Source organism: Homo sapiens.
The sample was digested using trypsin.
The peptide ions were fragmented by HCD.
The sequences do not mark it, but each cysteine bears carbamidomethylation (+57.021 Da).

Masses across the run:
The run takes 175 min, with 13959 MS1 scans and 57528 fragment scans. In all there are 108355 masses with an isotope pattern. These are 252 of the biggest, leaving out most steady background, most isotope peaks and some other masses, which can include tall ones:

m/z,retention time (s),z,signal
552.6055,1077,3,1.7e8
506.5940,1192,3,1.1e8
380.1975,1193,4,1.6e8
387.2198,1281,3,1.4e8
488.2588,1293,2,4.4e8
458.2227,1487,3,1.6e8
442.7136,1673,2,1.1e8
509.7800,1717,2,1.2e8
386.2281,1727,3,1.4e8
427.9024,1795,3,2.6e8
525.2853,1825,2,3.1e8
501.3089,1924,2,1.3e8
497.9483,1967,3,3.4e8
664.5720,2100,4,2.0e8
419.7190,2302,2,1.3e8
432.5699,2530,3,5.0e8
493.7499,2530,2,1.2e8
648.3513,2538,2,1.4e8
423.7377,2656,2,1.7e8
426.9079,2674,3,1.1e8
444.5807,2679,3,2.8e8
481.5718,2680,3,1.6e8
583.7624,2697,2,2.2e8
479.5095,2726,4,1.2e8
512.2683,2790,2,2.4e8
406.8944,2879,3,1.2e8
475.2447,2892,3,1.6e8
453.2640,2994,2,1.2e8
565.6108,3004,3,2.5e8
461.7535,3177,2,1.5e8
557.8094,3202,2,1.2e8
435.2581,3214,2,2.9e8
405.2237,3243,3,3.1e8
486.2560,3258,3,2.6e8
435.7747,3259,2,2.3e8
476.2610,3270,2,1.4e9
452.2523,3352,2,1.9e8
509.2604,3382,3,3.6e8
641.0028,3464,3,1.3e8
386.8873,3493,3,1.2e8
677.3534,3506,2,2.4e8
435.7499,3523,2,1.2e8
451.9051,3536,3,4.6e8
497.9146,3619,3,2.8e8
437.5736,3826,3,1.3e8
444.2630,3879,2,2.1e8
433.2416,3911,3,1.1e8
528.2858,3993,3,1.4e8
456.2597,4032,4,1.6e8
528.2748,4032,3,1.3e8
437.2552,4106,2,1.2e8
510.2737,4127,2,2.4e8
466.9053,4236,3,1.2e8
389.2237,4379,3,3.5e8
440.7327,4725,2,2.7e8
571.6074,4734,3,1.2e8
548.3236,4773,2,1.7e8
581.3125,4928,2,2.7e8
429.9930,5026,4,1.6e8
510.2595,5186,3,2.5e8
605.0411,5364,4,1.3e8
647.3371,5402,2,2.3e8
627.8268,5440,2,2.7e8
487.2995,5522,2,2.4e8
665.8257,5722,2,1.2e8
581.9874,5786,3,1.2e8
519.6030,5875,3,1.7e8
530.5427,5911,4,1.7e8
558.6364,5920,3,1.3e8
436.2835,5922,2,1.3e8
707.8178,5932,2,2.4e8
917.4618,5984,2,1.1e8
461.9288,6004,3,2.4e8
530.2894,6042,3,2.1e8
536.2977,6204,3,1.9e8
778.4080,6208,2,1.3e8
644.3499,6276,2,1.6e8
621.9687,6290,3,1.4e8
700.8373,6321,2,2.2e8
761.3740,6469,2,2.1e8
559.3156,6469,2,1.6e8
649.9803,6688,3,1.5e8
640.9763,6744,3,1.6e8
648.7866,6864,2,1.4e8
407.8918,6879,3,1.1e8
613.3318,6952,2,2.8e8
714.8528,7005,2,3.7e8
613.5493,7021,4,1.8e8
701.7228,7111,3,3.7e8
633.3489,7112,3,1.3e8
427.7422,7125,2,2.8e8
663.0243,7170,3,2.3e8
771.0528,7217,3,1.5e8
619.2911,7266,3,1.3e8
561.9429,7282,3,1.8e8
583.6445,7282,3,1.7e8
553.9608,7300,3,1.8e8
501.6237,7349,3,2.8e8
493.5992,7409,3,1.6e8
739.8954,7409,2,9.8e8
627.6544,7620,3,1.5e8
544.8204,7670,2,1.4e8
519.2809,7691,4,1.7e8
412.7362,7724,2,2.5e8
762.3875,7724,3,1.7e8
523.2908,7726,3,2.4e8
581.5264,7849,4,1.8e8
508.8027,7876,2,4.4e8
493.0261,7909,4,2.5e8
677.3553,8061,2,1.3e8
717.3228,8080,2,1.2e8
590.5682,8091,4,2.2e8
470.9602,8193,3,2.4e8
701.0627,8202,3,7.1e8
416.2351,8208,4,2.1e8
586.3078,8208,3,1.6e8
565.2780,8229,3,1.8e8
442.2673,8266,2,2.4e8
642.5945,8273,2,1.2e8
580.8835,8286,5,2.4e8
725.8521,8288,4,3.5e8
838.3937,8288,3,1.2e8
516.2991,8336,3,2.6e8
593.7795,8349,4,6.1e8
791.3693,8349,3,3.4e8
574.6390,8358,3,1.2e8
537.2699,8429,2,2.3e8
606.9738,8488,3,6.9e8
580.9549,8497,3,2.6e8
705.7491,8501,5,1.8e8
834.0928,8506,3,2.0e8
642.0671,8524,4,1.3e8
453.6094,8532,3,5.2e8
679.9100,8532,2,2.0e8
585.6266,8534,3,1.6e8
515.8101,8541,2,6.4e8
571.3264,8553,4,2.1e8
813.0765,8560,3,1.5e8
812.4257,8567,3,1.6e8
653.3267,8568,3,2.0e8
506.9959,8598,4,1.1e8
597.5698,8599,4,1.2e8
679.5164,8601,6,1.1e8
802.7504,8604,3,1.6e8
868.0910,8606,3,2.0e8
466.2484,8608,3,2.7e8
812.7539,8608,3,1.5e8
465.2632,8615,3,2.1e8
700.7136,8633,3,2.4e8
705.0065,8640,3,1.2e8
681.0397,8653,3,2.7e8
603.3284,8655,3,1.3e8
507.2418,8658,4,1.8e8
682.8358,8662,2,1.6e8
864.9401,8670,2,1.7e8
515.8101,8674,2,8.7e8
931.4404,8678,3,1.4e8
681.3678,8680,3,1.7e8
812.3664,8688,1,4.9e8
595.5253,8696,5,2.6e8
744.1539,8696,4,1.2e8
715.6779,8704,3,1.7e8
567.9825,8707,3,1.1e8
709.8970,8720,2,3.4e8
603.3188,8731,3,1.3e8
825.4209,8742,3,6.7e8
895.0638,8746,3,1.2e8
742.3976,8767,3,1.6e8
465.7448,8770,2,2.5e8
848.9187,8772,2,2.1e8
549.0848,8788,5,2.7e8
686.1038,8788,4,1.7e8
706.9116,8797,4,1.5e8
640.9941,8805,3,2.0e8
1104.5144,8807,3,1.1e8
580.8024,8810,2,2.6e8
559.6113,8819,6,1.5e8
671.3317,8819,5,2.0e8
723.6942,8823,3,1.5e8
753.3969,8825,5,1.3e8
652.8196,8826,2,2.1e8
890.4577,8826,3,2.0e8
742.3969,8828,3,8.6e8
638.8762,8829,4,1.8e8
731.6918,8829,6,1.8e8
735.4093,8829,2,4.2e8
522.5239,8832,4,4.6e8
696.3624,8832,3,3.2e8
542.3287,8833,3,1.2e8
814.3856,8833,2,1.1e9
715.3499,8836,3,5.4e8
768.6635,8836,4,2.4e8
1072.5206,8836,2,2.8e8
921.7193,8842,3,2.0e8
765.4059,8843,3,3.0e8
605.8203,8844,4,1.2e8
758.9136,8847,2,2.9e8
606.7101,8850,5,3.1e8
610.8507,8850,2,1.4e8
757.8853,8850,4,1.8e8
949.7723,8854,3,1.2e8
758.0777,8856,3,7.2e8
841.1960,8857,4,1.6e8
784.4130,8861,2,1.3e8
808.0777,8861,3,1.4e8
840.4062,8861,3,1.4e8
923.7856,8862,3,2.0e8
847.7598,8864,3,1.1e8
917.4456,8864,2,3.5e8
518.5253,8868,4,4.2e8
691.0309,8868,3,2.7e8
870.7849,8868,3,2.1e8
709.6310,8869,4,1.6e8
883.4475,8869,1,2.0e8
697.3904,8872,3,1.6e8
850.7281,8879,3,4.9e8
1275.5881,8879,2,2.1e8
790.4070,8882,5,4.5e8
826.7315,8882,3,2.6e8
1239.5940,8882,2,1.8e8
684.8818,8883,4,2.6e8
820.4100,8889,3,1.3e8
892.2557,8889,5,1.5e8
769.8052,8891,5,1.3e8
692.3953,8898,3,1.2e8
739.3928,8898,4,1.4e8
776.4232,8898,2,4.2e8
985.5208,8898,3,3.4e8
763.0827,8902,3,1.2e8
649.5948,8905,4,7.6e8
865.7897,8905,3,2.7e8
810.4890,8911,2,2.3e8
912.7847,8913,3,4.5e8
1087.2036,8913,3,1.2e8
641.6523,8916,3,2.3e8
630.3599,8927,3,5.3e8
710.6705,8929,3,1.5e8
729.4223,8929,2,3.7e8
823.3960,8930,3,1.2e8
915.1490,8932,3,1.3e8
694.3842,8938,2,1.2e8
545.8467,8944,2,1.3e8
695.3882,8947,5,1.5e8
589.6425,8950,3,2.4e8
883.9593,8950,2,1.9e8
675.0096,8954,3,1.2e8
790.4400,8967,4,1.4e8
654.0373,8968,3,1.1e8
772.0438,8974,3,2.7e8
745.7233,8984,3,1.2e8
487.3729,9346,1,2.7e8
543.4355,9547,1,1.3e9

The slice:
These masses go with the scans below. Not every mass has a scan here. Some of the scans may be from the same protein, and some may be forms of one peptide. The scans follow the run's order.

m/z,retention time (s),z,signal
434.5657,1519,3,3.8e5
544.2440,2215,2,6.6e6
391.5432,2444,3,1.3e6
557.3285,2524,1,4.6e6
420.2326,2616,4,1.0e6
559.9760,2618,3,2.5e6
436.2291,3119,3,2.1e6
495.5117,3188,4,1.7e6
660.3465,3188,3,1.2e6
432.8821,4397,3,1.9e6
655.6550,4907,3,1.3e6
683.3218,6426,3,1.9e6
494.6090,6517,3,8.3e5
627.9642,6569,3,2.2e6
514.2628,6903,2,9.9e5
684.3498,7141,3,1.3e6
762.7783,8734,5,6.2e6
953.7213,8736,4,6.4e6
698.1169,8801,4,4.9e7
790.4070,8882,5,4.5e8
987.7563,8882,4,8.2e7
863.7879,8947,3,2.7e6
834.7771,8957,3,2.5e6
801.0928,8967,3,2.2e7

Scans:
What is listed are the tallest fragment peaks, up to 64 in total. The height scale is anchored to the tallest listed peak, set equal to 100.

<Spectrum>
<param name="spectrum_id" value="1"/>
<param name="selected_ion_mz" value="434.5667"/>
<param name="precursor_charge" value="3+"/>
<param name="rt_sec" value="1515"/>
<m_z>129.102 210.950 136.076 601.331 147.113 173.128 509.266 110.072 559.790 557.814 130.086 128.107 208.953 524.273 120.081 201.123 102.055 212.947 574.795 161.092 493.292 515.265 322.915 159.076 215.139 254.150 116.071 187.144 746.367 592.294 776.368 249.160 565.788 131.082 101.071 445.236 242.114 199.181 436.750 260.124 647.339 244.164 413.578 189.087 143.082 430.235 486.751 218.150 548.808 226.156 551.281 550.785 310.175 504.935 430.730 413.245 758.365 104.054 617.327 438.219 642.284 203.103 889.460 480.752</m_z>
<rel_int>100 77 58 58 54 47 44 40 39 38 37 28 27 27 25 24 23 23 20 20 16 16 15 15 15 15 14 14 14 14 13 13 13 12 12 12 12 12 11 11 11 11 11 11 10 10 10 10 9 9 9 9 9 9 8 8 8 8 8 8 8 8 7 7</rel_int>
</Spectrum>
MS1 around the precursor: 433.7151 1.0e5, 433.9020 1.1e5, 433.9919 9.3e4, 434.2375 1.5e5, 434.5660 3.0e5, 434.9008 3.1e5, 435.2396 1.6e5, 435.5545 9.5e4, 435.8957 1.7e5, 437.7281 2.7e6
Suggested sequence: KPEGPRSHQHK selected as M+1
Confidence: outside chance, 30%
Runners-up: KAAAADGRGM[Oxidation]LPK - outside chance, 5%
From: Isoform 4 of Mitochondrial potassium channel ATP-binding subunit (ABCB8, Q9NUT2-4) (or a close relative), if the peptide is right
Marked peaks for the first candidate:
| m/z | ion |
|---|---|
| 147.113 | y1 |
| 226.156 | b2 |
| 509.266 | b5 |
| 889.460 | b8 |
| 445.236 | b8^2 |
| 129.102 | y1-H2O |
| 130.086 | y1-NH3 |
| 101.071 | Q immonium |
| 102.055 | E immonium |
| 110.072 | H immonium |

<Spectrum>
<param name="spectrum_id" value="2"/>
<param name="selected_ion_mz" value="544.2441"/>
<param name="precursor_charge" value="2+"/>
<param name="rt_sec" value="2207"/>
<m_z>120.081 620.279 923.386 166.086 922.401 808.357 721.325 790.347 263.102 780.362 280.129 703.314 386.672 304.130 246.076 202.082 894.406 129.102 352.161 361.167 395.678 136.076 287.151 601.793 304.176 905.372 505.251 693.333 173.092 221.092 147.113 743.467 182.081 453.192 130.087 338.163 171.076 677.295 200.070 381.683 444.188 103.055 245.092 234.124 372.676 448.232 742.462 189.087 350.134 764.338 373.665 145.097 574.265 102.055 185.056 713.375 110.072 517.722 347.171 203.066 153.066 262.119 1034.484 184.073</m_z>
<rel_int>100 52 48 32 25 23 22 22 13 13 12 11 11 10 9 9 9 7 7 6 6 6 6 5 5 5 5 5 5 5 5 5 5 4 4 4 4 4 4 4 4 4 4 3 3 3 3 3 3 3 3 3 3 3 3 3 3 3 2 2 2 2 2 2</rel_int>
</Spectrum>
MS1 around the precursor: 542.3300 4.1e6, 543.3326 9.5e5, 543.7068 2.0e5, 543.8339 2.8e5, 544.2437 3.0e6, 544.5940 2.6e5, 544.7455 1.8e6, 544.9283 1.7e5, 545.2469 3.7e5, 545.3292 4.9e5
Suggested sequence: FRGSGDTSNF
Confidence: secure, 99%
Runners-up: -
From: cAMP-dependent protein kinase catalytic subunit beta (PRKACB, P22694)
Marked peaks:
| m/z | ion |
|---|---|
| 166.086 | y1 |
| 280.129 | y2 |
| 304.176 | b2 |
| 448.232 | b4 |
| 505.251 | b5 |
| 620.279 | b6 |
| 721.325 | b7 |
| 361.167 | b7^2 |
| 808.357 | b8 |
| 922.401 | b9 |
| 262.119 | y2-H2O |
| 263.102 | y2-NH3 |
| 350.134 | y3-NH3 |
| 923.386 | y9-NH3 |
| 287.151 | b2-NH3 |
| 703.314 | b7-H2O |
| 352.161 | b7-H2O^2 |
| 790.347 | b8-H2O |
| 395.678 | b8-H2O^2 |
| 905.372 | b9-NH3 |
| 453.192 | b9-NH3^2 |
| 693.333 | a7 |
| 780.362 | a8 |
| 894.406 | a9 |
| 171.076 | internal TS-H2O |
| 184.073 | internal SN-H2O |
| 189.087 | internal TS |
| 202.082 | internal SN |
| 120.081 | F immonium |

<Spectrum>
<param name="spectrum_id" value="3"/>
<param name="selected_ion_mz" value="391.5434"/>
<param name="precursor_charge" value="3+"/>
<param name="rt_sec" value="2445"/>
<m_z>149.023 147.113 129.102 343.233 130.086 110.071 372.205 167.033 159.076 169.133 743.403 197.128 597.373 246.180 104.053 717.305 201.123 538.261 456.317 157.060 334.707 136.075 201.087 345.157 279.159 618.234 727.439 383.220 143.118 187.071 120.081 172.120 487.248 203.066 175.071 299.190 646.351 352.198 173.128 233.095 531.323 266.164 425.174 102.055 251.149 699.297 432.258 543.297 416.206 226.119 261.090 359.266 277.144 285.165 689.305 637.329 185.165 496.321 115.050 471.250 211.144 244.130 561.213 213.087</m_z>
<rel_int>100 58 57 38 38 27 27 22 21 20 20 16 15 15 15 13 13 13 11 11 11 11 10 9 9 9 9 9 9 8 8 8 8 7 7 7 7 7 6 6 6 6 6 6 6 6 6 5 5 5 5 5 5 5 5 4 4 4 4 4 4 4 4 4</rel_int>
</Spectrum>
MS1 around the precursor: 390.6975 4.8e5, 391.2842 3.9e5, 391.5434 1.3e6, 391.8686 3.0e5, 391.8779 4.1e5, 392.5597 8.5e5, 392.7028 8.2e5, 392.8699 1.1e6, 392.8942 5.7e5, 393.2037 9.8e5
Suggested sequence: SDDKDGVLPVK
Confidence: secure, 99%
Runners-up: -
From: Rab3 GTPase-activating protein non-catalytic subunit (RAB3GAP2, Q9H2M9)
Marked peaks:
| m/z | ion |
|---|---|
| 147.113 | y1 |
| 246.180 | y2 |
| 343.233 | y3 |
| 172.120 | y3^2 |
| 456.317 | y4 |
| 727.439 | y7 |
| 543.297 | y10^2 |
| 203.066 | b2 |
| 561.213 | b5 |
| 618.234 | b6 |
| 717.305 | b7 |
| 129.102 | y1-H2O |
| 130.086 | y1-NH3 |
| 699.297 | b7-H2O |
| 175.071 | a2 |
| 689.305 | a7 |

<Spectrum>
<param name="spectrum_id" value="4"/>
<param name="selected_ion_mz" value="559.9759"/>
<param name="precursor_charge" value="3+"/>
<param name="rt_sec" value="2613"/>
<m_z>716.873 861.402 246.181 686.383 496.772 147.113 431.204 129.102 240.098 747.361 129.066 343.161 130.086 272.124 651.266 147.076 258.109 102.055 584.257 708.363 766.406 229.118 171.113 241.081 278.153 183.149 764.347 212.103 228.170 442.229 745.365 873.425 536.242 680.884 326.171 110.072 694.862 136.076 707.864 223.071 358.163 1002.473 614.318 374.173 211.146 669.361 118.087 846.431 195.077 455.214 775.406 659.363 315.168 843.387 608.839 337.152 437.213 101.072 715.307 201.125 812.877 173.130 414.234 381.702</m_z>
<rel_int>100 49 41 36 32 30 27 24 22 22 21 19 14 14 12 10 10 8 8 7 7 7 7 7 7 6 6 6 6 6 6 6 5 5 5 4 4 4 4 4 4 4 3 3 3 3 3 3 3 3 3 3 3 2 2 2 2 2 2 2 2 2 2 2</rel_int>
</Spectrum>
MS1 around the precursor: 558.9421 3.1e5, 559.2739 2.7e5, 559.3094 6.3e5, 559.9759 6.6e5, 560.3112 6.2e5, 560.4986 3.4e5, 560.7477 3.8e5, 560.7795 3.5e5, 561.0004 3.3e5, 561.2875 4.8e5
Suggested sequence: RTTLVDSRTSVTDVK
Confidence: probable, 90%
Runners-up: -
From: Nucleoporin SEH1 (SEH1L, Q96EE3)
Marked peaks:
| m/z | ion |
|---|---|
| 147.113 | y1 |
| 246.181 | y2 |
| 496.772 | y9^2 |
| 686.383 | b6 |
| 608.839 | b11^2 |
| 659.363 | b12^2 |
| 716.873 | b13^2 |
| 766.406 | b14^2 |
| 129.102 | y1-H2O |
| 130.086 | y1-NH3 |
| 228.170 | y2-H2O |
| 669.361 | b6-NH3 |
| 707.864 | b13-H2O^2 |
| 708.363 | b13-NH3^2 |
| 173.130 | internal VT-CO |
| 201.125 | internal VT |

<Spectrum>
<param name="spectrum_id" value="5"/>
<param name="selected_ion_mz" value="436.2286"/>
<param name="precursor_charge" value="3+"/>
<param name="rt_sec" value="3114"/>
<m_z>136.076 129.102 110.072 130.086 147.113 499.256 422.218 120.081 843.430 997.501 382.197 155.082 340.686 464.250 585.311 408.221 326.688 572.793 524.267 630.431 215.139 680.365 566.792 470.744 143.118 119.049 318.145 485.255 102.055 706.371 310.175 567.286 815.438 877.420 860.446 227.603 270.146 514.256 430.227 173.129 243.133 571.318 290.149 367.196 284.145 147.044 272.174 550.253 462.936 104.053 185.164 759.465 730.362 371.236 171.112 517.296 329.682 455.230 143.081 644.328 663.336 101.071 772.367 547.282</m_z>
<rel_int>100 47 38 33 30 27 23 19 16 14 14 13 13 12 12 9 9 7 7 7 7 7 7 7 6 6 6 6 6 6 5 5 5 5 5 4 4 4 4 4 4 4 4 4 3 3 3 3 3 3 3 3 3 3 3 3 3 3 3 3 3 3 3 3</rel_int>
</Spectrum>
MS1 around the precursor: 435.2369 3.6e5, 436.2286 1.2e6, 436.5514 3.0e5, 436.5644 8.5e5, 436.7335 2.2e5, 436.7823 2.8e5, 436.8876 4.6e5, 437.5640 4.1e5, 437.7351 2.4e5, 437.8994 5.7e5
Suggested sequence: HCRLLYPGYK
Confidence: secure, 99%
Runners-up: -
From: Rab3 GTPase-activating protein non-catalytic subunit (RAB3GAP2, Q9H2M9)
Marked peaks:
| m/z | ion |
|---|---|
| 147.113 | y1 |
| 310.175 | y2 |
| 367.196 | y3 |
| 464.250 | y4 |
| 585.311 | y9^2 |
| 227.603 | b3^2 |
| 567.286 | b4 |
| 284.145 | b4^2 |
| 680.365 | b5 |
| 340.686 | b5^2 |
| 843.430 | b6 |
| 422.218 | b6^2 |
| 470.744 | b7^2 |
| 997.501 | b8 |
| 499.256 | b8^2 |
| 129.102 | y1-H2O |
| 130.086 | y1-NH3 |
| 550.253 | b4-NH3 |
| 663.336 | b5-NH3 |
| 815.438 | a6 |
| 430.227 | precursor-H2O^3 |
| 155.082 | internal PG |
| 318.145 | internal YPG |
| 110.072 | H immonium |
| 136.076 | Y immonium |

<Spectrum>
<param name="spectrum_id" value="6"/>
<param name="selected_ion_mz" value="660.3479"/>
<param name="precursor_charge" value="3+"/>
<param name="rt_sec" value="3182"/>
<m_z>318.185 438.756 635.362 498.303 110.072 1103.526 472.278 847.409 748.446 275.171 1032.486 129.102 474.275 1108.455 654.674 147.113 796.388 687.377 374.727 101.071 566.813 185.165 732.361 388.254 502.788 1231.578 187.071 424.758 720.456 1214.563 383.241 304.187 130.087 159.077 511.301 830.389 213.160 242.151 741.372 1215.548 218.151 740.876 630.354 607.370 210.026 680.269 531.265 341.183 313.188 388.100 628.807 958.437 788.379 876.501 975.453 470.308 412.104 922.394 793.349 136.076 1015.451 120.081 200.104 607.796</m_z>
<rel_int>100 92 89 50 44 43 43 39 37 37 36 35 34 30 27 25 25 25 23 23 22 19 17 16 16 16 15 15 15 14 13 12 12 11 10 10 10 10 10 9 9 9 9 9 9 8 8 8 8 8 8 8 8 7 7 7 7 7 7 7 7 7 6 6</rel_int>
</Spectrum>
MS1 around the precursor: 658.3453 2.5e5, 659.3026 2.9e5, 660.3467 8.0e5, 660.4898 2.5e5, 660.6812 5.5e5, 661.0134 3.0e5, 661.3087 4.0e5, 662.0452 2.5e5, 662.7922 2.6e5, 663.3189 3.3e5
Suggested sequence: REIVHLQAGQCGNQIGAK
Confidence: favoured, 65%
Runners-up: REIVHIQAGQCGNQIGAK - outside chance, 30%
From: Tubulin beta-4B chain (TUBB4B, P68371) (or a close relative)
Marked peaks for the first candidate:
| m/z | ion |
|---|---|
| 147.113 | y1 |
| 218.151 | y2 |
| 275.171 | y3 |
| 388.254 | y4 |
| 630.354 | y6 |
| 687.377 | y7 |
| 847.409 | y8 |
| 1032.486 | y10 |
| 1103.526 | y11 |
| 1231.578 | y12 |
| 741.372 | y14^2 |
| 498.303 | b4 |
| 635.362 | b5 |
| 318.185 | b5^2 |
| 748.446 | b6 |
| 374.727 | b6^2 |
| 876.501 | b7 |
| 438.756 | b7^2 |
| 474.275 | b8^2 |
| 502.788 | b9^2 |
| 566.813 | b10^2 |
| 732.361 | b13^2 |
| 796.388 | b14^2 |
| 129.102 | y1-H2O |
| 130.087 | y1-NH3 |
| 830.389 | y8-NH3 |
| 958.437 | y9-NH3 |
| 1015.451 | y10-NH3 |
| 1214.563 | y12-NH3 |
| 470.308 | a4 |
| 607.370 | a5 |
| 720.456 | a6 |
| 654.674 | precursor-NH3^3 |
| 200.104 | internal QA |
| 242.151 | internal LQ |
| 313.188 | internal LQA |
| 101.071 | Q immonium |
| 110.072 | H immonium |
Probably co-isolated: VLGEELDGCNSK, charge 2, m/z 660.81; its peaks: b2 213.160, y6 680.269, y7 793.349, y8 922.394, y10 1108.455

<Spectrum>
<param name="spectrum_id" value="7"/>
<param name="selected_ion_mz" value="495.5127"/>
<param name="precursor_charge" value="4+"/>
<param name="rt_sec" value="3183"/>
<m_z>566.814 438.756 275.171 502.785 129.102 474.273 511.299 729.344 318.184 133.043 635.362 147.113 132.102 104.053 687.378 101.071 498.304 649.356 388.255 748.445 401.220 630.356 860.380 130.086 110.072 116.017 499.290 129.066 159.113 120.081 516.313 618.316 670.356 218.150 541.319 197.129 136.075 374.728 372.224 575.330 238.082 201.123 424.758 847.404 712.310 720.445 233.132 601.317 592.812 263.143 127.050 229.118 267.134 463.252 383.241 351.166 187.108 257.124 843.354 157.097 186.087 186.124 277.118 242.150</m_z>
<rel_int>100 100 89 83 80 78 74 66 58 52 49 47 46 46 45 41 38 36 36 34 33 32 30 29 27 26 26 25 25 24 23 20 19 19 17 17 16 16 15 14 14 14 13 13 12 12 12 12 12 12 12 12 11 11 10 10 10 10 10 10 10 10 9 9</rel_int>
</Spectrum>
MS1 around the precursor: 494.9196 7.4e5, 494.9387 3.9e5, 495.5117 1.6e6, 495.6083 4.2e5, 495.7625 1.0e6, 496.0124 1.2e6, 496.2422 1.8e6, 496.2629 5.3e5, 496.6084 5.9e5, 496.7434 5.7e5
Suggested sequence: REIVHLQAGQCGNQIGAK
Confidence: favoured, 65%
Runners-up: REIVHIQAGQCGNQIGAK - outside chance, 30%
From: Tubulin beta-4B chain (TUBB4B, P68371) (or a close relative)
Marked peaks for the first candidate:
| m/z | ion |
|---|---|
| 147.113 | y1 |
| 218.150 | y2 |
| 275.171 | y3 |
| 388.255 | y4 |
| 516.313 | y5 |
| 630.356 | y6 |
| 687.378 | y7 |
| 847.404 | y8 |
| 498.304 | b4 |
| 635.362 | b5 |
| 318.184 | b5^2 |
| 748.445 | b6 |
| 374.728 | b6^2 |
| 438.756 | b7^2 |
| 474.273 | b8^2 |
| 502.785 | b9^2 |
| 566.814 | b10^2 |
| 129.102 | y1-H2O |
| 130.086 | y1-NH3 |
| 201.123 | y2-NH3 |
| 499.290 | y5-NH3 |
| 670.356 | y7-NH3 |
| 129.066 | internal AG |
| 186.087 | internal GQ |
| 242.150 | internal LQ |
| 257.124 | internal QAG |
| 101.071 | Q immonium |
| 110.072 | H immonium |
| 133.043 | C(cam) immonium |

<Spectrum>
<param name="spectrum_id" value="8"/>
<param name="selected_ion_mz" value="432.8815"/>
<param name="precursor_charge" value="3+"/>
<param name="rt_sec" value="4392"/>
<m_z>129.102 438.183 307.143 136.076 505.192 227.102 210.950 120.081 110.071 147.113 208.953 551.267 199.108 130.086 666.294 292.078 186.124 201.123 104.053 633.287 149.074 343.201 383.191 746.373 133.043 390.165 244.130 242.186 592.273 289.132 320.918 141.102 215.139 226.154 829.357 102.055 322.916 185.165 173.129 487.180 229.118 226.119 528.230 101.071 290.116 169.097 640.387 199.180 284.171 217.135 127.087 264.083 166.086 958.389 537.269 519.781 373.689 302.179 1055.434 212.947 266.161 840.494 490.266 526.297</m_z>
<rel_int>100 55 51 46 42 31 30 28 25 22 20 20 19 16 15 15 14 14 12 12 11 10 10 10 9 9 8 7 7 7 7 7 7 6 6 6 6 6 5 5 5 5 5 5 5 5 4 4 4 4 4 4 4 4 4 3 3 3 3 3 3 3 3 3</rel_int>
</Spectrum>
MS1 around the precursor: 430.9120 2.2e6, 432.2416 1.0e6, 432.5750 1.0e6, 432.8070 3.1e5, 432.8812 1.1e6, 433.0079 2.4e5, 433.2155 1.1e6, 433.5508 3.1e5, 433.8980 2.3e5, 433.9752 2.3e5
Suggested sequence: LKPEYDIMCK
Confidence: secure, 99%
Runners-up: -
From: Obg-like ATPase 1 (OLA1, Q9NTK5)
Marked peaks:
| m/z | ion |
|---|---|
| 147.113 | y1 |
| 307.143 | y2 |
| 438.183 | y3 |
| 551.267 | y4 |
| 666.294 | y5 |
| 829.357 | y6 |
| 528.230 | y8^2 |
| 592.273 | y9^2 |
| 242.186 | b2 |
| 746.373 | b6 |
| 373.689 | b6^2 |
| 129.102 | y1-H2O |
| 130.086 | y1-NH3 |
| 289.132 | y2-H2O |
| 290.116 | y2-NH3 |
| 390.165 | internal PEY |
| 505.192 | internal PEYD |
| 102.055 | E immonium |
| 104.053 | M immonium |
| 133.043 | C(cam) immonium |
| 136.076 | Y immonium |

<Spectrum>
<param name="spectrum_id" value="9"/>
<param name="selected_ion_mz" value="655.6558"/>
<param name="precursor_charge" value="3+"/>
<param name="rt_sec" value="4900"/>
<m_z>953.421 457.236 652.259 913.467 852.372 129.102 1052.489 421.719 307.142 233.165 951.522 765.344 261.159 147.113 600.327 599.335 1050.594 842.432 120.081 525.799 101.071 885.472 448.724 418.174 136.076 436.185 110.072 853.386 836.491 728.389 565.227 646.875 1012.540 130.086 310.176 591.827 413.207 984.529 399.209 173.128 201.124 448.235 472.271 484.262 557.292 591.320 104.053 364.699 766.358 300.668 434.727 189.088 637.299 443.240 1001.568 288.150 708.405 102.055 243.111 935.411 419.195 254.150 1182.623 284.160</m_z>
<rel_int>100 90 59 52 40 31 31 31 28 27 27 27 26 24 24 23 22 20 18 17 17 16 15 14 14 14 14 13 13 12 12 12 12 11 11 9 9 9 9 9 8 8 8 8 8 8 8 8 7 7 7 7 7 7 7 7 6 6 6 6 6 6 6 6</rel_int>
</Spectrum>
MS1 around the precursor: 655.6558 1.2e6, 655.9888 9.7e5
Suggested sequence: MRLAQQNAVTSLSEECK
Confidence: secure, 99%
Runners-up: -
From: Protein-tyrosine kinase 2-beta (PTK2B, Q14289)
Marked peaks:
| m/z | ion |
|---|---|
| 147.113 | y1 |
| 307.142 | y2 |
| 436.185 | y3 |
| 565.227 | y4 |
| 652.259 | y5 |
| 765.344 | y6 |
| 852.372 | y7 |
| 953.421 | y8 |
| 1052.489 | y9 |
| 288.150 | b2 |
| 472.271 | b4 |
| 600.327 | b5 |
| 300.668 | b5^2 |
| 728.389 | b6 |
| 364.699 | b6^2 |
| 842.432 | b7 |
| 421.719 | b7^2 |
| 913.467 | b8 |
| 457.236 | b8^2 |
| 1012.540 | b9 |
| 557.292 | b10^2 |
| 129.102 | y1-H2O |
| 130.086 | y1-NH3 |
| 418.174 | y3-H2O |
| 935.411 | y8-H2O |
| 413.207 | b7-NH3^2 |
| 448.235 | b8-H2O^2 |
| 448.724 | b8-NH3^2 |
| 885.472 | a8 |
| 173.128 | internal VT-CO |
| 189.088 | internal TS |
| 201.124 | internal VT |
| 243.111 | internal QN |
| 101.071 | Q immonium |
| 102.055 | E immonium |
| 104.053 | M immonium |

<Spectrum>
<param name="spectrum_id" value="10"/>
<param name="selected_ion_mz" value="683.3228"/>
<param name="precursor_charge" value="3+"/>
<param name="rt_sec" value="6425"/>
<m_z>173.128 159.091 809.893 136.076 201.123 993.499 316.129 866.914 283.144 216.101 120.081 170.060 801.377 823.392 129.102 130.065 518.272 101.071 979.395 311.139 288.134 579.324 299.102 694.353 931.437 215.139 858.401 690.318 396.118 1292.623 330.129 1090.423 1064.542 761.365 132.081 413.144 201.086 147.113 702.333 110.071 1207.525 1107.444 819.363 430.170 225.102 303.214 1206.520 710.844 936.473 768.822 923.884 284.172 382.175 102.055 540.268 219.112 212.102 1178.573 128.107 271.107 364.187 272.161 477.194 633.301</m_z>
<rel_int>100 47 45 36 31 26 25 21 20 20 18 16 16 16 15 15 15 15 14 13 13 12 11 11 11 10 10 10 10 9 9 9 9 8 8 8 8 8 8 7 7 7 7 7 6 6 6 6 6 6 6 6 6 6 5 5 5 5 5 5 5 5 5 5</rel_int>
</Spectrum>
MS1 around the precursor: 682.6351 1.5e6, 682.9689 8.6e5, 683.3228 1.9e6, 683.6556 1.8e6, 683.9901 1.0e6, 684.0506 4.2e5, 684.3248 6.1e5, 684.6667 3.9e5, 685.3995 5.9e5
Suggested sequence: WENPTQNNAGLEDFERK
Confidence: secure, 99%
Runners-up: -
From: cAMP-dependent protein kinase catalytic subunit beta (PRKACB, P22694)
Marked peaks:
| m/z | ion |
|---|---|
| 147.113 | y1 |
| 303.214 | y2 |
| 579.324 | y4 |
| 694.353 | y5 |
| 823.392 | y6 |
| 936.473 | y7 |
| 993.499 | y8 |
| 1064.542 | y9 |
| 1178.573 | y10 |
| 1292.623 | y11 |
| 710.844 | y12^2 |
| 761.365 | y13^2 |
| 809.893 | y14^2 |
| 540.268 | y14^3 |
| 866.914 | y15^2 |
| 931.437 | y16^2 |
| 316.129 | b2 |
| 430.170 | b3 |
| 129.102 | y1-H2O |
| 702.333 | y12-NH3^2 |
| 801.377 | y14-NH3^2 |
| 858.401 | y15-NH3^2 |
| 413.144 | b3-NH3 |
| 288.134 | a2 |
| 212.102 | internal NP |
| 101.071 | Q immonium |
| 102.055 | E immonium |
| 120.081 | F immonium |
| 159.091 | W immonium |

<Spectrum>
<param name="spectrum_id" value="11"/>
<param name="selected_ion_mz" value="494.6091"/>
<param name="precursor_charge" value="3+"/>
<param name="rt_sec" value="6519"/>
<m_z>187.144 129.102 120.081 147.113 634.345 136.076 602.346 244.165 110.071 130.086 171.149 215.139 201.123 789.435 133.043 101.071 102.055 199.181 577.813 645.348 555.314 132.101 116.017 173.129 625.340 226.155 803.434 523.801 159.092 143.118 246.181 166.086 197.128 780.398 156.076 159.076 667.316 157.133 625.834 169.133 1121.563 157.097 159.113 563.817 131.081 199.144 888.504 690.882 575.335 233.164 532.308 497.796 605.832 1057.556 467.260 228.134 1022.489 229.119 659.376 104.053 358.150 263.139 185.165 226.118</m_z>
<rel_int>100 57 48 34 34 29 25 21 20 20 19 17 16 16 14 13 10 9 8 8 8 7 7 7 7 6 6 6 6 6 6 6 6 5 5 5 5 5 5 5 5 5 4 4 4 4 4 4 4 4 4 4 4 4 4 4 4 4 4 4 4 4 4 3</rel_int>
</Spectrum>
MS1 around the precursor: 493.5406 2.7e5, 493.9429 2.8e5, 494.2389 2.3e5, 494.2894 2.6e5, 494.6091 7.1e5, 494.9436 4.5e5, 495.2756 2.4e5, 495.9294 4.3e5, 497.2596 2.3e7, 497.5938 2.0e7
Suggested sequence: TLGTGSFGRVM[Oxidation]LVK
Confidence: probable, 90%
Runners-up: -
From: cAMP-dependent protein kinase catalytic subunit beta (PRKACB, P22694) (or a close relative)
Marked peaks:
| m/z | ion |
|---|---|
| 147.113 | y1 |
| 246.181 | y2 |
| 555.314 | y10^2 |
| 605.832 | y11^2 |
| 634.345 | y12^2 |
| 690.882 | y13^2 |
| 215.139 | b2 |
| 129.102 | y1-H2O |
| 130.086 | y1-NH3 |
| 602.346 | y12-CH4SO^2 |
| 625.340 | y12-H2O^2 |
| 625.834 | y12-NH3^2 |
| 197.128 | b2-H2O |
| 187.144 | a2 |
| 244.165 | a3 |
| 131.081 | internal GT-CO |
| 159.076 | internal GT |
| 104.053 | M immonium |
| 120.081 | F immonium |

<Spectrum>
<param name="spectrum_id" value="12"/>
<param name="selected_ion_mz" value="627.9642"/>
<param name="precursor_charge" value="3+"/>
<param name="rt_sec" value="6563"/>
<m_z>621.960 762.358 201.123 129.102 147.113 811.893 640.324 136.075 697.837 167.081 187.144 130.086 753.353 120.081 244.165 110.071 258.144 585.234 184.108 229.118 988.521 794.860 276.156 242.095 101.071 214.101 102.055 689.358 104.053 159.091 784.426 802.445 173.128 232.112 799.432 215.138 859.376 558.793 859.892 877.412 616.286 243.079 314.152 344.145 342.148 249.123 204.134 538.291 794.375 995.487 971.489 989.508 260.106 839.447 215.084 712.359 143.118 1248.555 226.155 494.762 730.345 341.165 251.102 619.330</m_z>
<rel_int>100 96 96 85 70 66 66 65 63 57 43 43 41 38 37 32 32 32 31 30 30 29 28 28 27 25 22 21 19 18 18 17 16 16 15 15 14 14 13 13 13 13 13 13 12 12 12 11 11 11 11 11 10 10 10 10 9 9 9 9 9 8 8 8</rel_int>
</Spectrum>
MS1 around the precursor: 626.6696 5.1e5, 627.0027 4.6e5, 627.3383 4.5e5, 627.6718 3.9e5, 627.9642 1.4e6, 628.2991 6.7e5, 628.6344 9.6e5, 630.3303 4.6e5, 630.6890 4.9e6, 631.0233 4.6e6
Suggested sequence: QMVEDYQWLRQEEK
Confidence: secure, 99%
Runners-up: -
From: Protein-tyrosine kinase 2-beta (PTK2B, Q14289)
Marked peaks:
| m/z | ion |
|---|---|
| 147.113 | y1 |
| 276.156 | y2 |
| 689.358 | y5 |
| 802.445 | y6 |
| 988.521 | y7 |
| 494.762 | y7^2 |
| 558.793 | y8^2 |
| 640.324 | y9^2 |
| 697.837 | y10^2 |
| 762.358 | y11^2 |
| 811.893 | y12^2 |
| 877.412 | y13^2 |
| 260.106 | b2 |
| 129.102 | y1-H2O |
| 130.086 | y1-NH3 |
| 258.144 | y2-H2O |
| 784.426 | y6-H2O |
| 971.489 | y7-NH3 |
| 753.353 | y11-H2O^2 |
| 242.095 | b2-H2O |
| 243.079 | b2-NH3 |
| 341.165 | b3-H2O |
| 342.148 | b3-NH3 |
| 585.234 | b5-H2O |
| 730.345 | b11-H2O^2 |
| 794.860 | b12-H2O^2 |
| 859.376 | b13-H2O^2 |
| 101.071 | a1 |
| 232.112 | a2 |
| 621.960 | precursor-H2O^3 |
| 201.123 | internal VE-CO |
| 229.118 | internal VE |
| 344.145 | internal VED |
| 102.055 | E immonium |
| 104.053 | M immonium |
| 136.075 | Y immonium |
| 159.091 | W immonium |

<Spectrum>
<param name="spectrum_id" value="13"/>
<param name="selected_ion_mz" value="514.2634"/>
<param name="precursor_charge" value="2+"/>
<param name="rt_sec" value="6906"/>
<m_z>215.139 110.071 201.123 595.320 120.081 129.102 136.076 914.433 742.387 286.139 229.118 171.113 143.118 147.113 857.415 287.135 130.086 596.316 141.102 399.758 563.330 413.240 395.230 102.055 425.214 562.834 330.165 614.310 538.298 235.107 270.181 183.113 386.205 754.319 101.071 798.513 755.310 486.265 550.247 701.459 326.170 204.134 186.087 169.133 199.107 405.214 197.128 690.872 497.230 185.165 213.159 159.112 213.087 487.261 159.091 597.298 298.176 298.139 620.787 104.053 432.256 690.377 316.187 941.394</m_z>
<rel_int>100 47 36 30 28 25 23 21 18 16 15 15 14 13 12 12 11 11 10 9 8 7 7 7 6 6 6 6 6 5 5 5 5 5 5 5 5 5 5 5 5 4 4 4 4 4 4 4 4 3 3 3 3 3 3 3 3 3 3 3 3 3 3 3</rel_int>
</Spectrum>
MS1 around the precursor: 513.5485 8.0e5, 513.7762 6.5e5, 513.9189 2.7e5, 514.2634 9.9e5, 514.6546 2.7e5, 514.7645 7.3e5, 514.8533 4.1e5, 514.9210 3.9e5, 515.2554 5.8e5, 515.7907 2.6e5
Suggested sequence: LGDFGLSRY
Confidence: secure, 99%
Runners-up: -
From: Protein-tyrosine kinase 2-beta (PTK2B, Q14289) (or a close relative)
Marked peaks:
| m/z | ion |
|---|---|
| 425.214 | y3 |
| 538.298 | y4 |
| 595.320 | y5 |
| 742.387 | y6 |
| 857.415 | y7 |
| 914.433 | y8 |
| 171.113 | b2 |
| 286.139 | b3 |
| 143.118 | a2 |
| 405.214 | internal FGLS |
| 120.081 | F immonium |
| 136.076 | Y immonium |

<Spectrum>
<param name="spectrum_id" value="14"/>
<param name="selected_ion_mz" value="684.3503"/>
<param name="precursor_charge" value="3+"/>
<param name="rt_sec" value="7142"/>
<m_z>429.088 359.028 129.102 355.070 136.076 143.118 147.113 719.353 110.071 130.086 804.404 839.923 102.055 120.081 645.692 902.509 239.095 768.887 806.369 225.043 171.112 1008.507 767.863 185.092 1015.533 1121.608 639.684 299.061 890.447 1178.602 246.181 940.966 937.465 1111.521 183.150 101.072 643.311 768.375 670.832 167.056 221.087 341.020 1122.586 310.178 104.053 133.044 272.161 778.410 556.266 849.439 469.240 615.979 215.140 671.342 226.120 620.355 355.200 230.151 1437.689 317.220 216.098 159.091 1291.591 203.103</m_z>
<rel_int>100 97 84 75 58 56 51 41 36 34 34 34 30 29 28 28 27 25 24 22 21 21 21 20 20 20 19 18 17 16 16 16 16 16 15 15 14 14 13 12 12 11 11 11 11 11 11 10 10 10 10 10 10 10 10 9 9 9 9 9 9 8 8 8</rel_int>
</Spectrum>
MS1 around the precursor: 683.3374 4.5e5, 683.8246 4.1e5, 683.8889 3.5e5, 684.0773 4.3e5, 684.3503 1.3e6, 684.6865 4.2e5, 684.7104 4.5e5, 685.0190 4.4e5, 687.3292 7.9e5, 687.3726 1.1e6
Suggested sequence: GITTAAVCVYPARVCDAVK
Confidence: secure, 99%
Runners-up: -
From: Deoxyribose-phosphate aldolase (DERA, Q9Y315)
Marked peaks:
| m/z | ion |
|---|---|
| 147.113 | y1 |
| 246.181 | y2 |
| 317.220 | y3 |
| 1015.533 | y9 |
| 1178.602 | y10 |
| 1437.689 | y12 |
| 719.353 | y12^2 |
| 768.887 | y13^2 |
| 804.404 | y14^2 |
| 839.923 | y15^2 |
| 890.447 | y16^2 |
| 940.966 | y17^2 |
| 171.112 | b2 |
| 272.161 | b3 |
| 129.102 | y1-H2O |
| 130.086 | y1-NH3 |
| 355.200 | b4-H2O |
| 143.118 | a2 |
| 133.044 | C(cam) immonium |
| 136.076 | Y immonium |

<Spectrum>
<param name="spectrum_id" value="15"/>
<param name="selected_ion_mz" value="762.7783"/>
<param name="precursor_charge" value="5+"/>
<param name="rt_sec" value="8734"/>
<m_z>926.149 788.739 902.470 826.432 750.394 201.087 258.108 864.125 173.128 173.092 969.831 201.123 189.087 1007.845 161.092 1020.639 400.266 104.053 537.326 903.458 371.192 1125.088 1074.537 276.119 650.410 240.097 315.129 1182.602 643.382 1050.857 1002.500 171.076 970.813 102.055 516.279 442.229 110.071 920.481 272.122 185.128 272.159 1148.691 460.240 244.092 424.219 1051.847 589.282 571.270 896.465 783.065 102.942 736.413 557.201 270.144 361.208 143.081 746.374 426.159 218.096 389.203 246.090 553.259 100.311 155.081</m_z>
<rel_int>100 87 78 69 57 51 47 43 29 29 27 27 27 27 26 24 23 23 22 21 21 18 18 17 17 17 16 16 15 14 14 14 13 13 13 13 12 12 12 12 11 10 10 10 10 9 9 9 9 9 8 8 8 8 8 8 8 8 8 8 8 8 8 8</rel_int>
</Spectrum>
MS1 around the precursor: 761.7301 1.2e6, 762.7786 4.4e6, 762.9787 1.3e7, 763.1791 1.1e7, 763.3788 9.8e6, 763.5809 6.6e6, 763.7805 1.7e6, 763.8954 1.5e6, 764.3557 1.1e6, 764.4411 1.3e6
Suggested sequence: TSSLAEAENMADLIDGYCRLQGEHQGSLIIHPRK
Confidence: secure, 99%
Runners-up: -
From: Protein-tyrosine kinase 2-beta (PTK2B, Q14289)
Marked peaks:
| m/z | ion |
|---|---|
| 400.266 | y3 |
| 537.326 | y4 |
| 650.410 | y5 |
| 1020.639 | y9 |
| 1148.691 | y10 |
| 643.382 | y11^2 |
| 736.413 | y13^2 |
| 1125.088 | y19^2 |
| 750.394 | y19^3 |
| 1182.602 | y20^2 |
| 788.739 | y20^3 |
| 826.432 | y21^3 |
| 864.125 | y22^3 |
| 902.470 | y23^3 |
| 926.149 | y24^3 |
| 969.831 | y25^3 |
| 1007.845 | y26^3 |
| 1050.857 | y27^3 |
| 1074.537 | y28^3 |
| 189.087 | b2 |
| 276.119 | b3 |
| 389.203 | b4 |
| 460.240 | b5 |
| 589.282 | b6 |
| 171.076 | b2-H2O |
| 258.108 | b3-H2O |
| 371.192 | b4-H2O |
| 442.229 | b5-H2O |
| 571.270 | b6-H2O |
| 161.092 | a2 |
| 361.208 | a4 |
| 173.092 | internal AE-CO |
| 173.128 | internal SL-CO |
| 185.128 | internal LA |
| 201.087 | internal AE |
| 201.123 | internal SL |
| 218.096 | internal NM-CO |
| 244.092 | internal EN |
| 246.090 | internal NM |
| 272.122 | internal AEA |
| 272.159 | internal SLA |
| 315.129 | internal AEN |
| 102.055 | E immonium |
| 104.053 | M immonium |
| 110.071 | H immonium |

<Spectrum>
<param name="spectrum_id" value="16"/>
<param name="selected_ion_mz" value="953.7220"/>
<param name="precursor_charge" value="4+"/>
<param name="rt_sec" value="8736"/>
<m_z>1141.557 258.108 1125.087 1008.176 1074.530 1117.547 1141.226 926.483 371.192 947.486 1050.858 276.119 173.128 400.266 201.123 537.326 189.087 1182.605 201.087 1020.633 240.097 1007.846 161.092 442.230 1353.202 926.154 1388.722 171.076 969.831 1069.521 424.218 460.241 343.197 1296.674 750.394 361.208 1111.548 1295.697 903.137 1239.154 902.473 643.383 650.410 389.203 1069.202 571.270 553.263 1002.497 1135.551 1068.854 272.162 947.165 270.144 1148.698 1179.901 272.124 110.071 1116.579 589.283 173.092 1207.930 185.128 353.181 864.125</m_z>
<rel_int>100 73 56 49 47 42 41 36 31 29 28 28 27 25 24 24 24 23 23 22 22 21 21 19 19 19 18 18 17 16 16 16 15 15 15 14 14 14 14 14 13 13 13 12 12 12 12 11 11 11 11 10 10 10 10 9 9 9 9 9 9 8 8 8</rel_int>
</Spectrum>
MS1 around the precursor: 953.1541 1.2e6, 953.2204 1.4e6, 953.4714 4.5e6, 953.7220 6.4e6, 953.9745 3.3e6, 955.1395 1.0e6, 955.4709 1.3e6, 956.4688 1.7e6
Suggested sequence: TSSLAEAENMADLIDGYCRLQGEHQGSLIIHPRK selected as M+2
Confidence: probable, 90%
Runners-up: TSSLAEAEN[Deamidated]MADLIDGYCRLQGEHQGSLIIHPRK selected as M+1 - outside chance, 5%
From: Protein-tyrosine kinase 2-beta (PTK2B, Q14289)
Marked peaks for the first candidate:
| m/z | ion |
|---|---|
| 400.266 | y3 |
| 537.326 | y4 |
| 650.410 | y5 |
| 1020.633 | y9 |
| 1148.698 | y10 |
| 643.383 | y11^2 |
| 1125.087 | y19^2 |
| 750.394 | y19^3 |
| 1182.605 | y20^2 |
| 1239.154 | y21^2 |
| 1295.697 | y22^2 |
| 864.125 | y22^3 |
| 1353.202 | y23^2 |
| 902.473 | y23^3 |
| 1388.722 | y24^2 |
| 926.154 | y24^3 |
| 969.831 | y25^3 |
| 1007.846 | y26^3 |
| 1050.858 | y27^3 |
| 1074.530 | y28^3 |
| 1117.547 | y29^3 |
| 1141.226 | y30^3 |
| 1207.930 | y32^3 |
| 189.087 | b2 |
| 276.119 | b3 |
| 389.203 | b4 |
| 460.241 | b5 |
| 589.283 | b6 |
| 1116.579 | y19-NH3^2 |
| 171.076 | b2-H2O |
| 258.108 | b3-H2O |
| 371.192 | b4-H2O |
| 442.230 | b5-H2O |
| 571.270 | b6-H2O |
| 161.092 | a2 |
| 361.208 | a4 |
| 173.092 | internal AE-CO |
| 173.128 | internal SL-CO |
| 185.128 | internal LA |
| 201.087 | internal AE |
| 201.123 | internal SL |
| 272.124 | internal AEA |
| 272.162 | internal SLA |
| 110.071 | H immonium |
| 926.483 | y24^3 13C |
| 1008.176 | y26^3 13C |
| 1141.557 | y30^3 13C |

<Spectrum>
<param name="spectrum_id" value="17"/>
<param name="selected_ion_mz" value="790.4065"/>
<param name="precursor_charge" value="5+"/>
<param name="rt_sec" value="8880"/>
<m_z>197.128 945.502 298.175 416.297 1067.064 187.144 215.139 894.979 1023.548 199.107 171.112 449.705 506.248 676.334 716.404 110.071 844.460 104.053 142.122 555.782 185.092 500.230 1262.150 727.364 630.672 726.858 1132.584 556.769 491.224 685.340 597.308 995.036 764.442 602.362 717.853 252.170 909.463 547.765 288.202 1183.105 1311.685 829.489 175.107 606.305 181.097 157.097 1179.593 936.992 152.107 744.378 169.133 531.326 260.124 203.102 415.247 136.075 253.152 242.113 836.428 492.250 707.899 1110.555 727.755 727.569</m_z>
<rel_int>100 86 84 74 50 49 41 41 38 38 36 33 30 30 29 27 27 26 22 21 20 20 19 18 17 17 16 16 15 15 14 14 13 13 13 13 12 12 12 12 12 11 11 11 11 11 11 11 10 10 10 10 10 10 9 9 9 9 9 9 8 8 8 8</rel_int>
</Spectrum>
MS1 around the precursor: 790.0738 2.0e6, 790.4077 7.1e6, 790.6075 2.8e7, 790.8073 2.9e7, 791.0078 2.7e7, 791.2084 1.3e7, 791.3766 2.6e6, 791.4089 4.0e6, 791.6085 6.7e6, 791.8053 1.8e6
Suggested sequence: LTTPTYGDLNHLVSATMSGVTTCLRFPGQLNADLRK
Confidence: secure, 99%
Runners-up: -
From: Tubulin beta-4B chain (TUBB4B, P68371) (or a close relative)
Marked peaks:
| m/z | ion |
|---|---|
| 416.297 | y3 |
| 531.326 | y4 |
| 602.362 | y5 |
| 716.404 | y6 |
| 829.489 | y7 |
| 415.247 | y7^2 |
| 707.899 | y12^2 |
| 764.442 | y13^2 |
| 844.460 | y14^2 |
| 894.979 | y15^2 |
| 945.502 | y16^2 |
| 630.672 | y16^3 |
| 995.036 | y17^2 |
| 1023.548 | y18^2 |
| 1067.064 | y19^2 |
| 1132.584 | y20^2 |
| 1183.105 | y21^2 |
| 1262.150 | y23^2 |
| 1311.685 | y24^2 |
| 215.139 | b2 |
| 936.992 | y16-NH3^2 |
| 197.128 | b2-H2O |
| 298.175 | b3-H2O |
| 187.144 | a2 |
| 157.097 | internal GV |
| 171.112 | internal TP-CO |
| 175.107 | internal TT-CO |
| 181.097 | internal TP-H2O |
| 185.092 | internal TT-H2O |
| 199.107 | internal TP |
| 203.102 | internal TT |
| 242.113 | internal SAT-H2O |
| 260.124 | internal SAT |
| 104.053 | M immonium |
| 110.071 | H immonium |
| 136.075 | Y immonium |

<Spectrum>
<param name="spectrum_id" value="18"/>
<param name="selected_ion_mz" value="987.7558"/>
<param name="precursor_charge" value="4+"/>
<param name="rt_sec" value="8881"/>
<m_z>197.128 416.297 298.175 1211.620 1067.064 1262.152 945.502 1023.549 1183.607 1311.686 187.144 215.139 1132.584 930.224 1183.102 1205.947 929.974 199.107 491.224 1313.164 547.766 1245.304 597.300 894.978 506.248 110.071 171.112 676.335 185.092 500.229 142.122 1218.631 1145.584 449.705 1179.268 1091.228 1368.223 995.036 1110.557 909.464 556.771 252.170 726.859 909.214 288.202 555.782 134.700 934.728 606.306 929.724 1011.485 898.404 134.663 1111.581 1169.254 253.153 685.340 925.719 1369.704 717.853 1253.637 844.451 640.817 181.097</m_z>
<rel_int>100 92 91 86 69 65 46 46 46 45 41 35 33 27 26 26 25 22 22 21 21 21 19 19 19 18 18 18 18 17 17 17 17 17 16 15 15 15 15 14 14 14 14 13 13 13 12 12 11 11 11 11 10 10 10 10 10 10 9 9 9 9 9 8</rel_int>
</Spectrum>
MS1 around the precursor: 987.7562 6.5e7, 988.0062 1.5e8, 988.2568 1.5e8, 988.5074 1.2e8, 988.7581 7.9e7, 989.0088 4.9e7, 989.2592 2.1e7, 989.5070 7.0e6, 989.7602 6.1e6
The same neutral mass as scan 17, at another charge and at about the same time. Shared peaks include that scan's y16^2, y17^2, y18^2, y19^2, y20^2, y21^2, y23^2 and y24^2.
Suggested sequence: LTTPTYGDLNHLVSATMSGVTTCLRFPGQLNADLRK
Confidence: secure, 99%
Runners-up: -
From: Tubulin beta-4B chain (TUBB4B, P68371) (or a close relative)
Marked peaks:
| m/z | ion |
|---|---|
| 416.297 | y3 |
| 844.451 | y14^2 |
| 894.978 | y15^2 |
| 945.502 | y16^2 |
| 995.036 | y17^2 |
| 1023.549 | y18^2 |
| 1067.064 | y19^2 |
| 1132.584 | y20^2 |
| 1183.102 | y21^2 |
| 1218.631 | y22^2 |
| 1262.152 | y23^2 |
| 1311.686 | y24^2 |
| 1368.223 | y25^2 |
| 1091.228 | y30^3 |
| 1145.584 | y31^3 |
| 1179.268 | y32^3 |
| 1211.620 | y33^3 |
| 1245.304 | y34^3 |
| 215.139 | b2 |
| 1253.637 | y23-NH3^2 |
| 197.128 | b2-H2O |
| 298.175 | b3-H2O |
| 187.144 | a2 |
| 171.112 | internal TP-CO |
| 181.097 | internal TP-H2O |
| 199.107 | internal TP |
| 110.071 | H immonium |
| 1183.607 | y21^2 13C |

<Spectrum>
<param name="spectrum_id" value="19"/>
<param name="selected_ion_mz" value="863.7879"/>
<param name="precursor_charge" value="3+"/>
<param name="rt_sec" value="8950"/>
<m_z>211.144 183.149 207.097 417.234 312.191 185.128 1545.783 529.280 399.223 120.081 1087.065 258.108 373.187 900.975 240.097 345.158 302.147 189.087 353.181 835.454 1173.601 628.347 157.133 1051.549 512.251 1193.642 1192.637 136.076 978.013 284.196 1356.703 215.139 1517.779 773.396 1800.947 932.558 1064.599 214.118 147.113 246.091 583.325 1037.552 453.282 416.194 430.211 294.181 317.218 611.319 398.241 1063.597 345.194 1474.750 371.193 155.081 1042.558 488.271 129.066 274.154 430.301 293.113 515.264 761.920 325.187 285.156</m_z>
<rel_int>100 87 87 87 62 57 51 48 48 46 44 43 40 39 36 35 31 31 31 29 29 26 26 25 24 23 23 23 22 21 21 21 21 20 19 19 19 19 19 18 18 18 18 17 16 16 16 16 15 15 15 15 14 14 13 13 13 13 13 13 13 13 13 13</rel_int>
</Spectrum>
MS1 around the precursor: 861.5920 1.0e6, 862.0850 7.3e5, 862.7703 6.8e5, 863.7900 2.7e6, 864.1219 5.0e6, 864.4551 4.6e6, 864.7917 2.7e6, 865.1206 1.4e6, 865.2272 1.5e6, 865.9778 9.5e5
Suggested sequence: LAVNMVPFPRLHFFMPGFAPLTS
Confidence: secure, 99%
Runners-up: -
From: Tubulin beta-4B chain (TUBB4B, P68371) (or a close relative)
Marked peaks:
| m/z | ion |
|---|---|
| 207.097 | y2 |
| 417.234 | y4 |
| 488.271 | y5 |
| 185.128 | b2 |
| 284.196 | b3 |
| 398.241 | b4 |
| 529.280 | b5 |
| 628.347 | b6 |
| 761.920 | b13^2 |
| 835.454 | b14^2 |
| 1800.947 | b15 |
| 900.975 | b15^2 |
| 978.013 | b17^2 |
| 1051.549 | b18^2 |
| 1087.065 | b19^2 |
| 189.087 | y2-H2O |
| 399.223 | y4-H2O |
| 512.251 | b5-NH3 |
| 611.319 | b6-NH3 |
| 157.133 | a2 |
| 155.081 | internal PG |
| 183.149 | internal PL-CO |
| 211.144 | internal PL |
| 214.118 | internal VN |
| 215.139 | internal LT |
| 246.091 | internal NM |
| 285.156 | internal AVN |
| 294.181 | internal PLT-H2O |
| 312.191 | internal PLT |
| 345.158 | internal VNM |
| 373.187 | internal PGFA |
| 416.194 | internal AVNM |
| 583.325 | internal PGFAPL |
| 120.081 | F immonium |

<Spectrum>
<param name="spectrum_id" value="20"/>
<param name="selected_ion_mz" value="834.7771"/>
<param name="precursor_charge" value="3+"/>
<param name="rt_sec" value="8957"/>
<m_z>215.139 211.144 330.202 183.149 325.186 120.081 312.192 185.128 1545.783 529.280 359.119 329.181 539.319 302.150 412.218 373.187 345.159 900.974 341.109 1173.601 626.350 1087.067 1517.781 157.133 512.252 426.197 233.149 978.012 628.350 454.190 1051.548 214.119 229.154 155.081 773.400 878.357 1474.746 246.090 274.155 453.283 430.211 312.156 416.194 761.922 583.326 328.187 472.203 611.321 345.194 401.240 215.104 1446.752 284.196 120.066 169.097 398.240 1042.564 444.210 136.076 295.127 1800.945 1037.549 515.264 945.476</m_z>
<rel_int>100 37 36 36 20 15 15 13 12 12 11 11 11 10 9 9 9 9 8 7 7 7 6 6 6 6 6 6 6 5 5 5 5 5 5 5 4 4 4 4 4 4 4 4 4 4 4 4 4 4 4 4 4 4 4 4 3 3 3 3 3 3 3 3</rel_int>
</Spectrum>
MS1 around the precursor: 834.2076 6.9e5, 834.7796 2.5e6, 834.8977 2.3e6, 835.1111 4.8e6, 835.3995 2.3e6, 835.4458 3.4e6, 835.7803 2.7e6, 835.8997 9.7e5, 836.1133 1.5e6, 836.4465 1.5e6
Against scan 19, the neutral mass is about 87.03 Da lighter. The peaks in common include scan 19's b5, b6, b13^2, b15, b15^2, b17^2, b18^2 and b19^2. Moved by the same mass: that scan's y2 to 120.066 (y1 here), y4 to 330.202 (y3 here), y5 to 401.240 (y4 here).
Suggested sequence: LAVNMVPFPRLHFFMPGFAPLT
Confidence: secure, 99%
Runners-up: -
From: Tubulin beta-4B chain (TUBB4B, P68371) (or a close relative)
Marked peaks:
| m/z | ion |
|---|---|
| 120.066 | y1 |
| 233.149 | y2 |
| 330.202 | y3 |
| 401.240 | y4 |
| 773.400 | y20^3 |
| 185.128 | b2 |
| 284.196 | b3 |
| 398.240 | b4 |
| 529.280 | b5 |
| 628.350 | b6 |
| 761.922 | b13^2 |
| 1800.945 | b15 |
| 900.974 | b15^2 |
| 978.012 | b17^2 |
| 1051.548 | b18^2 |
| 1087.067 | b19^2 |
| 215.139 | y2-H2O |
| 312.192 | y3-H2O |
| 512.252 | b5-NH3 |
| 611.321 | b6-NH3 |
| 157.133 | a2 |
| 155.081 | internal PG |
| 169.097 | internal AP |
| 183.149 | internal PL-CO |
| 211.144 | internal PL |
| 214.119 | internal VN |
| 246.090 | internal NM |
| 302.150 | internal PGF |
| 345.159 | internal VNM |
| 373.187 | internal PGFA |
| 416.194 | internal AVNM |
| 583.326 | internal PGFAPL |
| 120.081 | F immonium |

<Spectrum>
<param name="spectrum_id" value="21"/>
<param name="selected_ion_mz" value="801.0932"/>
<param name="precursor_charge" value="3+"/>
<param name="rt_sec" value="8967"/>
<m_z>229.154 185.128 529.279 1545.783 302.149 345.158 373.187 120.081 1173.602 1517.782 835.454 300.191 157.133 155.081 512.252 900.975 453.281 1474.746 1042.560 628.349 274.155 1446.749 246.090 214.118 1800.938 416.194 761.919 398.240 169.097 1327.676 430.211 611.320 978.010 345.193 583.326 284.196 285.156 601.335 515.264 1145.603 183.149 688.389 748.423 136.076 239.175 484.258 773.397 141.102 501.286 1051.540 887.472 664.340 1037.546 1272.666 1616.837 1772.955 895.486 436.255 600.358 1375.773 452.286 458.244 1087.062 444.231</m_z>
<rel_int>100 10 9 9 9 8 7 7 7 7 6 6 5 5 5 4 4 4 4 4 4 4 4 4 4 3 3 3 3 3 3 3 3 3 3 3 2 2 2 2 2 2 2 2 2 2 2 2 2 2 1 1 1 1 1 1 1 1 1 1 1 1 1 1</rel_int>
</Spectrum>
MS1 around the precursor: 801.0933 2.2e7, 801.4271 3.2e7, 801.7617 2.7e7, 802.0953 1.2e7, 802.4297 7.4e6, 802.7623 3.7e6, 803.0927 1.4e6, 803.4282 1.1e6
Compared with scan 20, this peptide measures about 101.05 Da lighter. Shared peaks include scan 20's b5, b6, b13^2, b15, b15^2, b17^2, b18^2 and b19^2. Moved by the same mass: scan 20's y3 to 229.154 (y2 here), y4 to 300.191 (y3 here).
Suggested sequence: LAVNMVPFPRLHFFMPGFAPL
Confidence: secure, 99%
Runners-up: -
From: Tubulin beta-4B chain (TUBB4B, P68371) (or a close relative)
Marked peaks:
| m/z | ion |
|---|---|
| 229.154 | y2 |
| 300.191 | y3 |
| 601.335 | y6 |
| 887.472 | y15^2 |
| 185.128 | b2 |
| 284.196 | b3 |
| 398.240 | b4 |
| 529.279 | b5 |
| 628.349 | b6 |
| 1375.773 | b12 |
| 688.389 | b12^2 |
| 761.919 | b13^2 |
| 835.454 | b14^2 |
| 1800.938 | b15 |
| 900.975 | b15^2 |
| 978.010 | b17^2 |
| 1051.540 | b18^2 |
| 1087.062 | b19^2 |
| 512.252 | b5-NH3 |
| 611.320 | b6-NH3 |
| 157.133 | a2 |
| 501.286 | a5 |
| 600.358 | a6 |
| 1772.955 | a15 |
| 141.102 | internal AP-CO |
| 155.081 | internal PG |
| 169.097 | internal AP |
| 214.118 | internal VN |
| 246.090 | internal NM |
| 285.156 | internal AVN |
| 302.149 | internal PGF |
| 345.158 | internal VNM |
| 373.187 | internal PGFA |
| 416.194 | internal AVNM |
| 748.423 | internal PFPRLH |
| 120.081 | F immonium |

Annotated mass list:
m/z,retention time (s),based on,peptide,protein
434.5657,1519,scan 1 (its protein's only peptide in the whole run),KPEGPRSHQHK selected as M+1 (only a guess),"ABCB8 (or a close relative), if the peptide is right (rests on one peptide)"
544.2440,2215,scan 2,FRGSGDTSNF,PRKACB
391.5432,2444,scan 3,SDDKDGVLPVK,RAB3GAP2
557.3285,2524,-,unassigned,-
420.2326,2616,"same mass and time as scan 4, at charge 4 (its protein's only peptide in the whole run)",RTTLVDSRTSVTDVK,SEH1L (rests on one peptide)
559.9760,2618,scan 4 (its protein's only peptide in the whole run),RTTLVDSRTSVTDVK,SEH1L (rests on one peptide)
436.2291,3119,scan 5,HCRLLYPGYK,RAB3GAP2
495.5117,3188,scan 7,REIVHLQAGQCGNQIGAK (I or L uncertain),TUBB4B (or a close relative)
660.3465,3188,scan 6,REIVHLQAGQCGNQIGAK (I or L uncertain),TUBB4B (or a close relative)
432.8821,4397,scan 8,LKPEYDIMCK,OLA1
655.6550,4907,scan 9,MRLAQQNAVTSLSEECK,PTK2B
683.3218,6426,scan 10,WENPTQNNAGLEDFERK,PRKACB
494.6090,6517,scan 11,TLGTGSFGRVM[Oxidation]LVK,PRKACB (or a close relative)
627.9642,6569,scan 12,QMVEDYQWLRQEEK,PTK2B
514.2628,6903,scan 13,LGDFGLSRY,PTK2B (or a close relative)
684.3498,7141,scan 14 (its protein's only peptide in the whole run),GITTAAVCVYPARVCDAVK,DERA (rests on one peptide)
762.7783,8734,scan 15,TSSLAEAENMADLIDGYCRLQGEHQGSLIIHPRK,PTK2B
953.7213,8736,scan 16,TSSLAEAENMADLIDGYCRLQGEHQGSLIIHPRK selected as M+2,PTK2B
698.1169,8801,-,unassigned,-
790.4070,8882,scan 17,LTTPTYGDLNHLVSATMSGVTTCLRFPGQLNADLRK,TUBB4B (or a close relative)
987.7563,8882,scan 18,LTTPTYGDLNHLVSATMSGVTTCLRFPGQLNADLRK,TUBB4B (or a close relative)
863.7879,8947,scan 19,LAVNMVPFPRLHFFMPGFAPLTS,TUBB4B (or a close relative)
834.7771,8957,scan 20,LAVNMVPFPRLHFFMPGFAPLT,TUBB4B (or a close relative)
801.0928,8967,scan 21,LAVNMVPFPRLHFFMPGFAPL,TUBB4B (or a close relative)

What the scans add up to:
- Scans 2, 10 and 11: 3 peptides of cAMP-dependent protein kinase catalytic subunit beta (PRKACB, P22694). These scans cover residues 31-47, 49-62 and 319-328 of its 351 residues. 1 of the peptides could also come from a close relative.
- Scans 3 and 5: 2 peptides of Rab3 GTPase-activating protein non-catalytic subunit (RAB3GAP2, Q9H2M9). These scans cover residues 494-503 and 701-711 of its 1393 residues.
- Scans 6, 7, 17, 18, 19, 20 and 21: 5 peptides of Tubulin beta-4B chain (TUBB4B, P68371). These scans cover residues 2-19 and 217-275 of its 445 residues. Each could also come from a close relative.
- Scans 9, 12, 13, 15 and 16: 4 peptides of Protein-tyrosine kinase 2-beta (PTK2B, Q14289). These scans cover residues 335-368, 565-573, 814-827 and 957-973 of its 1009 residues. 1 of the peptides could also come from a close relative.